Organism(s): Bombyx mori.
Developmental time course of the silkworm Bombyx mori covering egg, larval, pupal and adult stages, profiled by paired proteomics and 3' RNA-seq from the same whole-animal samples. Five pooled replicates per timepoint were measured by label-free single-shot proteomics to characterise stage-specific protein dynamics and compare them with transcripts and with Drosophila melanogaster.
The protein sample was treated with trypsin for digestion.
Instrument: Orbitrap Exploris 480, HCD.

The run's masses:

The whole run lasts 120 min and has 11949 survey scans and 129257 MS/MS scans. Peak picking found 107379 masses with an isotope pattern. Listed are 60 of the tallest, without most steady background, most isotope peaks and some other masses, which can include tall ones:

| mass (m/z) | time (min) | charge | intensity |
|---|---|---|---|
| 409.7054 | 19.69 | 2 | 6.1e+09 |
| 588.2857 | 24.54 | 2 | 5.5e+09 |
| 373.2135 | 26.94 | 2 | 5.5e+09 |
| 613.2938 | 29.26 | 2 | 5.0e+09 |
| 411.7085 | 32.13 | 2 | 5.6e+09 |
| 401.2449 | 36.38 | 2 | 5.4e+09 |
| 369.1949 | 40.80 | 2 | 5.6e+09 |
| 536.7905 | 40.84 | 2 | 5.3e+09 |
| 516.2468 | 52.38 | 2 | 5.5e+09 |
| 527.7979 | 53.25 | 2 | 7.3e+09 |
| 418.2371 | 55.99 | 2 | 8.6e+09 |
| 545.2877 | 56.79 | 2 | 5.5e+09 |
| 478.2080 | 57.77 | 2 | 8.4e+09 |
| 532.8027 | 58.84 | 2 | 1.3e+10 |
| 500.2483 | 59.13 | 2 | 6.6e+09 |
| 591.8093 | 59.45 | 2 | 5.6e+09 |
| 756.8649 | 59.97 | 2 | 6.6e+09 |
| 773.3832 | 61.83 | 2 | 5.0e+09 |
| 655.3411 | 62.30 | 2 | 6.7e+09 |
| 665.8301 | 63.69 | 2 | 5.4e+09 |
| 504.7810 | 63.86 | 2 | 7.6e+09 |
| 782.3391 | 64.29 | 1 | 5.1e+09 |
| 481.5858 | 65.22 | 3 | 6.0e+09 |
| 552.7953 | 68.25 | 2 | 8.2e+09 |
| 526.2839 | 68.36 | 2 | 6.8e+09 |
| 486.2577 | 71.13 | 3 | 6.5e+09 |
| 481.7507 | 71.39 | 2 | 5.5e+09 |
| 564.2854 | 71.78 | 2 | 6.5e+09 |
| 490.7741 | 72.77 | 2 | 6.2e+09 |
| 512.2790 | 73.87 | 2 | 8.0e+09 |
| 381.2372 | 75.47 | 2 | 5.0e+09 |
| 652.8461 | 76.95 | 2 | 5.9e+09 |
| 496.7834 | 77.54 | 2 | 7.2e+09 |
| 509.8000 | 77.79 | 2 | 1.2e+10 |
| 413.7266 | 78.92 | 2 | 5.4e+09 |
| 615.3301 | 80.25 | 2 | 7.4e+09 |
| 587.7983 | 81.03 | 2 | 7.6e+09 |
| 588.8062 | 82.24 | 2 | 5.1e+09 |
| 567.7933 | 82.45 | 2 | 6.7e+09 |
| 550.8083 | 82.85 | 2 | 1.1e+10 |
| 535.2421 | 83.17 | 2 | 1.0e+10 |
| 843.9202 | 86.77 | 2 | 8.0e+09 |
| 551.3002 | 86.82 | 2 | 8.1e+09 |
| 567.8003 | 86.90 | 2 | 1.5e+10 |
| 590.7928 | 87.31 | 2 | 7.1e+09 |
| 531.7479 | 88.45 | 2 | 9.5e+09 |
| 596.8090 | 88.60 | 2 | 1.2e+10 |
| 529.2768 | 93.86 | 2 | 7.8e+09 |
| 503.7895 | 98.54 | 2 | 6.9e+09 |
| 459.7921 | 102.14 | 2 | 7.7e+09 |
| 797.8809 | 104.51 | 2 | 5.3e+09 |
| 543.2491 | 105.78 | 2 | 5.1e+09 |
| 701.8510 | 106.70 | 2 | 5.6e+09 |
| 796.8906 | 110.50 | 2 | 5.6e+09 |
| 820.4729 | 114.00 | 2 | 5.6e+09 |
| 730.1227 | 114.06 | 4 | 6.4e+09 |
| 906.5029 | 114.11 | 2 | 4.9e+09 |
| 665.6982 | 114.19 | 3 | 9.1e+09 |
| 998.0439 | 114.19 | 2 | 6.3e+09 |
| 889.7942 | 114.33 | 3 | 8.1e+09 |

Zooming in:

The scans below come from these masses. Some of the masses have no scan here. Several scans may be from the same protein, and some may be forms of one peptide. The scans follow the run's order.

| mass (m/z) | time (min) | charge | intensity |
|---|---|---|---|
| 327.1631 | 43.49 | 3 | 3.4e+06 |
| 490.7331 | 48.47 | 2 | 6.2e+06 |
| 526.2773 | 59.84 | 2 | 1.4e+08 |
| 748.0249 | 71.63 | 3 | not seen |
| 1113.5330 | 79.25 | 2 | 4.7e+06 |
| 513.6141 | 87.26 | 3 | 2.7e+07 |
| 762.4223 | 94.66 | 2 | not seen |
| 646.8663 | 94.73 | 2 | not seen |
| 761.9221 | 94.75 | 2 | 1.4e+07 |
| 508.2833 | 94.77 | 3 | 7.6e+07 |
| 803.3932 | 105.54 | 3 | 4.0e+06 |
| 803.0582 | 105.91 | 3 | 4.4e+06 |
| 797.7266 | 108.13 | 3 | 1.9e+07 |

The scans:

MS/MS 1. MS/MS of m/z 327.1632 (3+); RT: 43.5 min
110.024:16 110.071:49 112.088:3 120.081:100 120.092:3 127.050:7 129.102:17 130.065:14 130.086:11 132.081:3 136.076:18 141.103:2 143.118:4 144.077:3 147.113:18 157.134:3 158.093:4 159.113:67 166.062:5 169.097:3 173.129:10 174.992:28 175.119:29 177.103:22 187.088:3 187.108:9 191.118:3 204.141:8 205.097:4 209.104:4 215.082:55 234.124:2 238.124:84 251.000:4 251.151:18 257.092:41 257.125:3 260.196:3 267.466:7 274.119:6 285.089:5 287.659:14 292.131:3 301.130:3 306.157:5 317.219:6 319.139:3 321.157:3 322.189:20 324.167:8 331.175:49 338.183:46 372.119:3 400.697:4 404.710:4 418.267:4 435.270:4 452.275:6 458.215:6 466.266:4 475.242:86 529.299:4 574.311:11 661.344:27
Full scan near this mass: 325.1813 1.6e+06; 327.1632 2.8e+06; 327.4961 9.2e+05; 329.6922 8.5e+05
First choice: NGFSVHYR (confidence 0.99)
Source protein: Heparanase (A0A8R1WL61)
Ions assigned:
ion	m/z
H immonium	110.071
R-NH3 immonium	112.088
F immonium	120.081
Y immonium	136.076
a2	144.077
y1-NH3	158.093
internal-SV-CO	159.113
internal-SV-H2O	169.097
y1	175.119
internal-GF-CO	177.103
internal-SV	187.108
internal-GF	205.097
y3(2+)	238.124
internal-GFS-H2O	274.119
y4(2+)	287.659
internal-GFS	292.131
b3-H2O	301.130
internal-SVH-H2O	306.157
b3	319.139
precursor-H2O(3+)	321.157
internal-SVH	324.167
y5(2+)	331.175
y2	338.183
y6(2+)	404.710
y3-NH3	458.215
y3	475.242
y4	574.311
y5	661.344

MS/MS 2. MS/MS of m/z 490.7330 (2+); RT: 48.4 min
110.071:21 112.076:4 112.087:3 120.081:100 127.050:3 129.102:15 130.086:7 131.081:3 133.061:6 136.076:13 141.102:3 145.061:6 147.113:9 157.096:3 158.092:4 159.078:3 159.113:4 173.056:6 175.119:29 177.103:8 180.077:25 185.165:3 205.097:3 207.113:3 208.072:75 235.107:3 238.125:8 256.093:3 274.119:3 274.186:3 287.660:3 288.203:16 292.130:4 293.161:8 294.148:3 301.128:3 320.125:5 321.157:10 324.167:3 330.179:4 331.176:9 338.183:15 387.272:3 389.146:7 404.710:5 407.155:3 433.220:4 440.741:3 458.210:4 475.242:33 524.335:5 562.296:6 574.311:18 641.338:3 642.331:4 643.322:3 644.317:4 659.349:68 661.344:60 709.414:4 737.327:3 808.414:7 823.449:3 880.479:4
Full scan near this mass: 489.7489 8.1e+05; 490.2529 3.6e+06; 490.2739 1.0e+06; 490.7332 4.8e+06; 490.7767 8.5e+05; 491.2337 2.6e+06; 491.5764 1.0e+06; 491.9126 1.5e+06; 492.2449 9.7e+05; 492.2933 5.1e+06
Relative to scan 1, this peptide measures about 0.98 Da heavier. Shared peaks include scan 1's y1, y2, y3, y4, y4(2+), y5, y5(2+) and y6(2+). Shifted by that mass: that scan's b3 to 320.125.
First choice: N[+0.9840]GFSVHYR (confidence 0.99)
Source protein: Heparanase (A0A8R1WL61)
Ions assigned:
ion	m/z
H immonium	110.071
R-NH3 immonium	112.087
F immonium	120.081
Y immonium	136.076
a2	145.061
y1-NH3	158.092
b2	173.056
y1	175.119
internal-GF-CO	177.103
internal-GF	205.097
internal-FS-CO	207.113
internal-FS	235.107
y4(2+)	287.660
a3	292.130
internal-HY	301.128
b3	320.125
y2-NH3	321.157
internal-SVH	324.167
y5(2+)	331.176
y2	338.183
b4-H2O	389.146
y6(2+)	404.710
b4	407.155
y7(2+)	433.220
y3	475.242
y4	574.311
y5-NH3	644.317
y5	661.344
y6	808.414

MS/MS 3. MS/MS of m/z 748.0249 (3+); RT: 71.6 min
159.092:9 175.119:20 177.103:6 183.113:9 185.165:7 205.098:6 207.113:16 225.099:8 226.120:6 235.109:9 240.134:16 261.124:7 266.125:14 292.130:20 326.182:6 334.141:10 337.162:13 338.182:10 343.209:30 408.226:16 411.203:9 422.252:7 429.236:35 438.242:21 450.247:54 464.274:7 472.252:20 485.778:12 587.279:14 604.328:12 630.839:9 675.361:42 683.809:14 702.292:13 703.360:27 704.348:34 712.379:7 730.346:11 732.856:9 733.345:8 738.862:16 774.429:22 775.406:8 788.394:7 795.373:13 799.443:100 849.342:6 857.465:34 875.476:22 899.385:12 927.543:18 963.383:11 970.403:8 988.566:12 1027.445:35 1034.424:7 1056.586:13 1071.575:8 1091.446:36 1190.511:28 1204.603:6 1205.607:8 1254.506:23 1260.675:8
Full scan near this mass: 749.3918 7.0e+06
First choice: HQAIPGAVTLYGANM[+15.9949]DDEPAR (confidence 0.99)
Source protein: Heparanase (A0A8R1WL61)
Ions assigned:
ion	m/z
y1	175.119
internal-PGA	226.120
b2	266.125
internal-YGA	292.130
y3-NH3	326.182
b3	337.162
b7(2+)	338.182
y3	343.209
a4	422.252
b9-H2O(2+)	429.236
b9(2+)	438.242
b4	450.247
y4	472.252
b10-H2O(2+)	485.778
y5	587.279
b6	604.328
b7	675.361
b8	774.429
y7	849.342
b9-H2O	857.465
b9	875.476
y8-CH4SO	899.385
y8	963.383
b10	988.566
y10-CH4SO	1027.445
y9	1034.424
y10	1091.446
y11-CH4SO	1190.511
y11	1254.506

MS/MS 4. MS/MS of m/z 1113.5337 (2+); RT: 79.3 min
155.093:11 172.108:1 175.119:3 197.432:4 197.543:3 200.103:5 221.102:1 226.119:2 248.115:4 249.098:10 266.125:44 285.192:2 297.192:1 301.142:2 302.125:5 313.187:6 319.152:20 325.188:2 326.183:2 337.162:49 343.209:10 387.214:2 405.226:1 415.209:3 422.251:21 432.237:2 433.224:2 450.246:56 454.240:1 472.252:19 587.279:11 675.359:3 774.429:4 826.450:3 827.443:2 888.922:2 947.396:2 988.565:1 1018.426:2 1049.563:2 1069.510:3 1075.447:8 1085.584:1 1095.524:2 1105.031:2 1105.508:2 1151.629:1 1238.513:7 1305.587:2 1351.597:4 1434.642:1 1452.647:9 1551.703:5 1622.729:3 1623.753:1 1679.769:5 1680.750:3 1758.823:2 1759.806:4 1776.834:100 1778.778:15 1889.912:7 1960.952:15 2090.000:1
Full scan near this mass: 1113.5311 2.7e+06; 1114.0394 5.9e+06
Compared with scan 3, the neutral mass is about 16.00 Da lighter. Recurring here: that scan's b4, b7, b8, b10, y1, y3, y4 and y5. Moved by the same mass: scan 3's y8 to 947.396, y9 to 1018.426, y10 to 1075.447, y11 to 1238.513.
First choice: HQAIPGAVTLYGANMDDEPAR (confidence 0.99)
Source protein: Heparanase (A0A8R1WL61)
Ions assigned:
ion	m/z
internal-QA-CO	172.108
y1	175.119
internal-QA	200.103
internal-PGA	226.119
b2-H2O	248.115
b2-NH3	249.098
b2	266.125
internal-QAI	313.187
b3-H2O	319.152
internal-PGAV	325.188
y3-NH3	326.183
b3	337.162
y3	343.209
a4	422.251
b4-H2O	432.237
b4-NH3	433.224
b4	450.246
y4-H2O	454.240
y4	472.252
y5	587.279
b7	675.359
b8	774.429
y17(2+)	888.922
y8	947.396
b10	988.565
y9	1018.426
y10	1075.447
precursor-NH3(2+)	1105.031
b11	1151.629
y11	1238.513
y12	1351.597
y13-H2O	1434.642
y13	1452.647
y14	1551.703
y16	1679.769
y17-H2O	1758.823
y17-NH3	1759.806
y17	1776.834
y18	1889.912
y19	1960.952

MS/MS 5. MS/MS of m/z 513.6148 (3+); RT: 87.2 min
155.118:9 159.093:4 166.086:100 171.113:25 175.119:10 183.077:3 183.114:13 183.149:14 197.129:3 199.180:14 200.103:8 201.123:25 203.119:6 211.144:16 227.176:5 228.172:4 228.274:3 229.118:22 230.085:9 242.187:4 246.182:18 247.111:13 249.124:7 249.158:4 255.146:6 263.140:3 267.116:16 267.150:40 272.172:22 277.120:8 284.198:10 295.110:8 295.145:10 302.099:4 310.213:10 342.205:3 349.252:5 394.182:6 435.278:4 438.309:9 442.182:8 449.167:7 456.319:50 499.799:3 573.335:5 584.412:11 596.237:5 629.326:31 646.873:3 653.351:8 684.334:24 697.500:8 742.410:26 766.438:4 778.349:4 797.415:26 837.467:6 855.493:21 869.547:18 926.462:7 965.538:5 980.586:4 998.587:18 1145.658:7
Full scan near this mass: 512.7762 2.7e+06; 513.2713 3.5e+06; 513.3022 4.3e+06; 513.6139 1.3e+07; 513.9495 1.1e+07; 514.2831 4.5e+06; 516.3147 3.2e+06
First choice: VM[+15.9949]FFEGDIKPIVK (confidence 0.99)
Source protein: Heparanase (A0A8R1WL61)
Ions assigned:
ion	m/z
b2-CH4SO	183.114
y2-H2O	228.172
y2	246.182
b2	247.111
y5-NH3(2+)	284.198
internal-EGD	302.099
internal-PIV	310.213
y6(2+)	349.252
b3	394.182
y8(2+)	435.278
y4-H2O	438.309
internal-M[+15.9949]FF	442.182
internal-FEGD	449.167
y4	456.319
y9(2+)	499.799
y10(2+)	573.335
y5	584.412
y11(2+)	646.873
y6	697.500
y8	869.547
y9-H2O	980.586
y9	998.587
y10	1145.658

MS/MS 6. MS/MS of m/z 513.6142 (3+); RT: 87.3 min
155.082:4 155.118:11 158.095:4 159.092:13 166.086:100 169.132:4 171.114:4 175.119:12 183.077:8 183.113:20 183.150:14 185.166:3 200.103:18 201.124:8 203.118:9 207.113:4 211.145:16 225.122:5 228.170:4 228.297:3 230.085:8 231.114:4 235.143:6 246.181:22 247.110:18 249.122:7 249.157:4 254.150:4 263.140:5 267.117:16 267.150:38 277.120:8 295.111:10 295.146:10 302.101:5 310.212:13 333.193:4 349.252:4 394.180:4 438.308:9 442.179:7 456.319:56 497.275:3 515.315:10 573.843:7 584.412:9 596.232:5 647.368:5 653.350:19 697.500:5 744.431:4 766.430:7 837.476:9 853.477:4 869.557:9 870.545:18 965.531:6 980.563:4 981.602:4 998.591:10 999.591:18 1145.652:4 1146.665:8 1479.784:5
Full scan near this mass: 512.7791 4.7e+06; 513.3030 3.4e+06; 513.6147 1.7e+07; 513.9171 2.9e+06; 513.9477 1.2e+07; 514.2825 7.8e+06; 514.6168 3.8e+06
The same precursor as scan 5 and at about the same time. The peaks in common include that scan's y2, y4, y5, y6, y6(2+), y8, y9 and y10.
First choice: VM[+15.9949]FFEGDIKPIVK (confidence 0.99)
Source protein: Heparanase (A0A8R1WL61)
Ions assigned:
ion	m/z
b2-CH4SO	183.113
y2-H2O	228.170
y2	246.181
b2	247.110
internal-EGD	302.101
internal-PIV	310.212
y6(2+)	349.252
b3	394.180
y4-H2O	438.308
internal-M[+15.9949]FF	442.179
y4	456.319
y5	584.412
y6	697.500
y8	869.557
y9	998.591
y10	1145.652

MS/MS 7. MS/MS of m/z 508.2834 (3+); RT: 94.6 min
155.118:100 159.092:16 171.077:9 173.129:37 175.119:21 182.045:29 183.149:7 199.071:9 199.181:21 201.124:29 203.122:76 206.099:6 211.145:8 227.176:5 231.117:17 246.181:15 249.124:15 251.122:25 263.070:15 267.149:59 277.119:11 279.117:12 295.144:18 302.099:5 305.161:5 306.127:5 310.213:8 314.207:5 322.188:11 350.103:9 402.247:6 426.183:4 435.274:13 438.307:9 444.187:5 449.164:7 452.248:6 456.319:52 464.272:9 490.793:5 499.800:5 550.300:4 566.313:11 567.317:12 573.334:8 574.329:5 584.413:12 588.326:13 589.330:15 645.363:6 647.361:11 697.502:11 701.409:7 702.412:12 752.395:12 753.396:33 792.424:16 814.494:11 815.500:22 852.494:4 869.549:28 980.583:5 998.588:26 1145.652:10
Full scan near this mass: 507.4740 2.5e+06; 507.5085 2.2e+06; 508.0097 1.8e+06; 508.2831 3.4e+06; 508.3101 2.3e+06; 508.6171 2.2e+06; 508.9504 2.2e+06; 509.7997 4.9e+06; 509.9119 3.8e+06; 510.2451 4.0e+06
Compared with scan 6, the neutral mass is about 15.99 Da lighter. Shared peaks include that scan's y2, y4, y5, y6, y8, y9 and y10. Moved by the same mass: that scan's b2 to 231.117.
First choice: VMFFEGDIKPIVK (confidence 0.99)
Source protein: Heparanase (A0A8R1WL61)
Ions assigned:
ion	m/z
a2	203.122
b2	231.117
y2	246.181
internal-EGD	302.099
internal-PIV	310.213
internal-MFF	426.183
y8(2+)	435.274
y4-H2O	438.307
internal-FEGD	449.164
y4	456.319
y9-H2O(2+)	490.793
y9(2+)	499.800
y10(2+)	573.334
y5	584.413
y6	697.502
y8	869.549
y9-H2O	980.583
y9	998.588
y10	1145.652

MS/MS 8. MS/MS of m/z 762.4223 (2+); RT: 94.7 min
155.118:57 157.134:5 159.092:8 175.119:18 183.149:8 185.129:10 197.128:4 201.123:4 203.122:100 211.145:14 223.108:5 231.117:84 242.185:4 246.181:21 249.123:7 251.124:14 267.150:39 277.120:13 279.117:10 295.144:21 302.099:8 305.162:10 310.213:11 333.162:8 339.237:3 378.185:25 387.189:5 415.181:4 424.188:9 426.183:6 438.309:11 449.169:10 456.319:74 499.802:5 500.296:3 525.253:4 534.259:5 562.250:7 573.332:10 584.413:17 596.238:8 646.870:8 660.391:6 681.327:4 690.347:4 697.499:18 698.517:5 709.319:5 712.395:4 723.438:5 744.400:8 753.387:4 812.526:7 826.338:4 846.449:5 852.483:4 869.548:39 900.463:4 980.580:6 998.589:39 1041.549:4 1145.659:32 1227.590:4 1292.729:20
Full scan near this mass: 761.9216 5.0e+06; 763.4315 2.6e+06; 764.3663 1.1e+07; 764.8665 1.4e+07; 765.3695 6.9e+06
First choice: VMFFEGDIKPIVK with an M+1 precursor (confidence 0.99)
Source protein: Heparanase (A0A8R1WL61)
Ions assigned:
ion	m/z
internal-PI-CO	183.149
a2	203.122
internal-PI	211.145
b2	231.117
internal-IK	242.185
y2	246.181
internal-FE-CO	249.123
internal-MF-CO	251.124
internal-FF-CO	267.150
internal-FE	277.120
internal-MF	279.117
internal-FF	295.144
internal-EGD	302.099
internal-PIV	310.213
internal-IKP	339.237
b3	378.185
internal-EGDI	415.181
internal-FFE	424.188
internal-MFF	426.183
y4-H2O	438.309
internal-FEGD	449.169
y4	456.319
y9(2+)	499.802
b4	525.253
y10(2+)	573.332
y5	584.413
y11(2+)	646.870
y6	697.499
y12(2+)	712.395
y7	812.526
b7	826.338
y8	869.548
y9-H2O	980.580
y9	998.589
y10	1145.659
y11	1292.729

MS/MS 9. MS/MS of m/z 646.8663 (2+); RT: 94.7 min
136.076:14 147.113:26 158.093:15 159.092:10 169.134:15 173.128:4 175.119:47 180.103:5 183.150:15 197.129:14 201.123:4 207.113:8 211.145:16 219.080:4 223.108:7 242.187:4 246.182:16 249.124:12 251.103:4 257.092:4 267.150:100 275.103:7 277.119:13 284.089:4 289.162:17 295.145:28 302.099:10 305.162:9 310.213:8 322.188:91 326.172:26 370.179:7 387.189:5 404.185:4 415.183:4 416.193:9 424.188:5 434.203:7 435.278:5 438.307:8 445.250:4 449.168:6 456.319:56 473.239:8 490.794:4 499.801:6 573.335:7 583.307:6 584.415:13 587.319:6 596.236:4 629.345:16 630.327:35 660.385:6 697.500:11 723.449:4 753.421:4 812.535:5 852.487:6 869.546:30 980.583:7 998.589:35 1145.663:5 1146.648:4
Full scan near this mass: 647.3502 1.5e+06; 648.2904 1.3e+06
Compared with scan 7, this peptide measures about 230.11 Da lighter. The peaks in common include that scan's y5, y6, y8, y8(2+), y9, y9(2+), y10 and y10(2+).
First choice: FFEGDIKPIVK (confidence 0.99)
Source protein: Heparanase (A0A8R1WL61)
Ions assigned:
ion	m/z
y1	147.113
internal-PI-CO	183.150
internal-PI	211.145
internal-IK	242.187
y2	246.182
internal-FE-CO	249.124
a2	267.150
internal-FE	277.119
internal-EGD-H2O	284.089
b2	295.145
internal-EGD	302.099
internal-PIV	310.213
internal-EGDI	415.183
b3	424.188
y8(2+)	435.278
y4-H2O	438.307
internal-FEGD	449.168
y4	456.319
y9-H2O(2+)	490.794
y9(2+)	499.801
y10(2+)	573.335
y5	584.415
b5	596.236
y6	697.500
y8	869.546
y9-H2O	980.583
y9	998.589
y10	1145.663

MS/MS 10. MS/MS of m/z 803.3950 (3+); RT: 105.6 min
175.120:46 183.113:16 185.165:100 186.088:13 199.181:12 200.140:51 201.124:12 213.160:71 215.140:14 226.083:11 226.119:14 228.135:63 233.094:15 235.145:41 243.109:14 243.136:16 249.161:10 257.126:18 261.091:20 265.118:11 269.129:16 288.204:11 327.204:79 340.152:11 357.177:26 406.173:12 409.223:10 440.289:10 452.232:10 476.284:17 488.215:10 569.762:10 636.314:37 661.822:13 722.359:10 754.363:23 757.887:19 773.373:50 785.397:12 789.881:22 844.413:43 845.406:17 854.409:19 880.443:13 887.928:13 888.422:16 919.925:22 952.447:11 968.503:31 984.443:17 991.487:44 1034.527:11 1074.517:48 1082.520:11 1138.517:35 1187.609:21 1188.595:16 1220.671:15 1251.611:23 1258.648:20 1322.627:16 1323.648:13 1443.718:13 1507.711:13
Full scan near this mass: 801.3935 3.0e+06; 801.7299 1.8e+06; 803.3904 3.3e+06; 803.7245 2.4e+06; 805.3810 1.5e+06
First choice: VLNLEMEAGQAIM[+15.9949]FAHC[+57.0215]TSLR with an M+1 precursor (confidence 0.99)
Source protein: Heparanase (A0A8R1WL61)
Ions assigned:
ion	m/z
y1	175.120
internal-SL-H2O	183.113
a2	185.165
internal-GQ	186.088
internal-LN-CO	200.140
internal-SL	201.124
b2	213.160
internal-LE-CO	215.140
internal-LN	228.135
internal-EM-CO	233.094
internal-LE	243.136
internal-AGQ	257.126
internal-EM	261.091
y2	288.204
b3	327.204
internal-NLE	357.177
b4	440.289
y4	476.284
internal-NLEM	488.215
y9(2+)	569.762
y5	636.314
y11(2+)	661.822
y13(2+)	754.363
y14-CH4SO(2+)	757.887
y6	773.373
y14(2+)	789.881
y7	844.413
y15-H2O(2+)	845.406
y15(2+)	854.409
y16-CH4SO(2+)	887.928
y16-CH4SO(2+)+i	888.422
y16(2+)	919.925
y17-CH4SO(2+)	952.447
y17(2+)	984.443
y8	991.487
y9-CH4SO	1074.517
y9	1138.517
y10-CH4SO	1187.609
y10	1251.611
y11-CH4SO	1258.648
y11	1322.627
y13-CH4SO	1443.718
y13	1507.711

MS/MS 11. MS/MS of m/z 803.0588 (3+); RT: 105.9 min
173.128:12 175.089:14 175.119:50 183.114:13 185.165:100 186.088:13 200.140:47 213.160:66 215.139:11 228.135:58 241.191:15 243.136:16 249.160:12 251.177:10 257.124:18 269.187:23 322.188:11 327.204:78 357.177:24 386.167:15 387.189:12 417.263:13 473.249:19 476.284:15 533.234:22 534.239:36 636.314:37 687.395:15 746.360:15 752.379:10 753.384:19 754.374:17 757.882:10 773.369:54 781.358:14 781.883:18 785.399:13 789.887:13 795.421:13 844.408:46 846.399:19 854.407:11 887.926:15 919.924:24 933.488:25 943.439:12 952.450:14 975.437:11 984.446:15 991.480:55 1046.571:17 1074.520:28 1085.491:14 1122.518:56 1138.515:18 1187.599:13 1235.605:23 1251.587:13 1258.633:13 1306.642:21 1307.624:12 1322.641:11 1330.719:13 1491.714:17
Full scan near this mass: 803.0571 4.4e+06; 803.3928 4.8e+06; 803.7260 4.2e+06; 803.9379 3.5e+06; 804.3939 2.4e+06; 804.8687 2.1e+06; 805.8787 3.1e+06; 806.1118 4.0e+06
First choice: VLNLEM[+15.9949]EAGQAIMFAHC[+57.0215]TSLR (confidence 0.99)
Source protein: Heparanase (A0A8R1WL61)
Ions assigned:
ion	m/z
y1	175.119
a2	185.165
internal-GQ	186.088
internal-LN-CO	200.140
b2	213.160
internal-LE-CO	215.139
internal-LN	228.135
internal-LE	243.136
internal-AGQ	257.124
b3	327.204
internal-NLE	357.177
internal-EAGQ	386.167
y6(2+)	387.189
y4	476.284
y5	636.314
y13(2+)	746.360
y6	773.369
y14(2+)	781.883
y7	844.408
y15(2+)	846.399
y16-CH4SO(2+)	887.926
y16(2+)	919.924
y17-CH4SO(2+)	952.450
y17-H2O(2+)	975.437
y17(2+)	984.446
y8	991.480
y9	1122.518
y10	1235.605
y11	1306.642
y13	1491.714

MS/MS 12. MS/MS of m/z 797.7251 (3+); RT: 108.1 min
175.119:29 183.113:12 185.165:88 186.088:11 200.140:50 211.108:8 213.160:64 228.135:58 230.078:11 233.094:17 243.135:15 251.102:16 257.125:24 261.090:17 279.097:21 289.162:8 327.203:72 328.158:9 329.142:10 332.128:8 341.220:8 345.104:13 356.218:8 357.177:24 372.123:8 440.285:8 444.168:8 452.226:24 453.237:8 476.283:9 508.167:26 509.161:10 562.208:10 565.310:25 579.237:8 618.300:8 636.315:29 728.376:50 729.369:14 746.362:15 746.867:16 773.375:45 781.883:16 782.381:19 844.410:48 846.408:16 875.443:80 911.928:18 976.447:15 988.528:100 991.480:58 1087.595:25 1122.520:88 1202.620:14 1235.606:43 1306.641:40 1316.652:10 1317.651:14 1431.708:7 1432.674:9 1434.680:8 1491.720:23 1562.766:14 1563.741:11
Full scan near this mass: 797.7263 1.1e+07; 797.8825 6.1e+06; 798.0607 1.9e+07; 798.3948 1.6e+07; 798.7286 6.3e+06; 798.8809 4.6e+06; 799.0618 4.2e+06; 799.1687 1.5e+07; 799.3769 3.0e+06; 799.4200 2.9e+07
Compared with scan 11, the neutral mass is about 16.00 Da lighter. The peaks in common include scan 11's y8, y9, y10, y11, y13, y13(2+), y14(2+) and y15(2+). Shifted by that mass, divided by the ion's charge: scan 11's y16(2+) to 911.928, y17(2+) to 976.447.
First choice: VLNLEMEAGQAIMFAHC[+57.0215]TSLR (confidence 0.99)
Source protein: Heparanase (A0A8R1WL61)
Ions assigned:
ion	m/z
y1	175.119
a2	185.165
internal-GQ	186.088
internal-LN-CO	200.140
b2	213.160
internal-LN	228.135
internal-EM-CO	233.094
internal-LE	243.135
internal-AGQ	257.125
internal-EM	261.090
b3	327.203
internal-MEA	332.128
internal-LNL	341.220
internal-NLE	357.177
b4	440.285
y4	476.283
y10(2+)	618.300
y5	636.315
y13(2+)	746.362
y13(2+)+i	746.867
y6	773.375
y14(2+)	781.883
y14(2+)+i	782.381
y7	844.410
y15(2+)	846.408
y16(2+)	911.928
y17(2+)	976.447
y8	991.480
y9	1122.520
y10	1235.606
y11	1306.641
y13	1491.720
y14	1562.766
Probably co-isolated: YDNDVLFYIYNR, 2+, precursor 797.88. Ions: b2 279.097, y2 289.162, y3 452.226, b4 508.167, y4 565.310, y5 728.376, y6 875.443, y7 988.528, y8 1087.595, y9 1202.620

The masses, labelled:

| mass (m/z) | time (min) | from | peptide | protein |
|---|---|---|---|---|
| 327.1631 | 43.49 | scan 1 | NGFSVHYR | Heparanase (A0A8R1WL61) |
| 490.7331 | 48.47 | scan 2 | N[+0.9840]GFSVHYR | Heparanase (A0A8R1WL61) |
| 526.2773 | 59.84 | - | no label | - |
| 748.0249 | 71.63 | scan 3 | HQAIPGAVTLYGANM[+15.9949]DDEPAR | Heparanase (A0A8R1WL61) |
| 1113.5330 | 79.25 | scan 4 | HQAIPGAVTLYGANMDDEPAR | Heparanase (A0A8R1WL61) |
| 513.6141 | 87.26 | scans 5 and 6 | VM[+15.9949]FFEGDIKPIVK | Heparanase (A0A8R1WL61) |
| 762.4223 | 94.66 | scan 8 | VMFFEGDIKPIVK with an M+1 precursor | Heparanase (A0A8R1WL61) |
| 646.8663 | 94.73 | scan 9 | FFEGDIKPIVK | Heparanase (A0A8R1WL61) |
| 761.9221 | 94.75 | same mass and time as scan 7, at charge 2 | VMFFEGDIKPIVK | Heparanase (A0A8R1WL61) |
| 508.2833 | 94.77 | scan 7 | VMFFEGDIKPIVK | Heparanase (A0A8R1WL61) |
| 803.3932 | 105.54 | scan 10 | VLNLEMEAGQAIM[+15.9949]FAHC[+57.0215]TSLR with an M+1 precursor | Heparanase (A0A8R1WL61) |
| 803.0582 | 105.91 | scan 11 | VLNLEM[+15.9949]EAGQAIMFAHC[+57.0215]TSLR | Heparanase (A0A8R1WL61) |
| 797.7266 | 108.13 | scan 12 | VLNLEMEAGQAIMFAHC[+57.0215]TSLR | Heparanase (A0A8R1WL61) |

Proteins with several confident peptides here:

- Scans 1, 2, 3, 4, 5, 6, 7, 8, 9, 10, 11 and 12: 5 peptides of Heparanase (A0A8R1WL61). These scans cover residues 291-298, 326-367 and 400-412 of its 698 residues.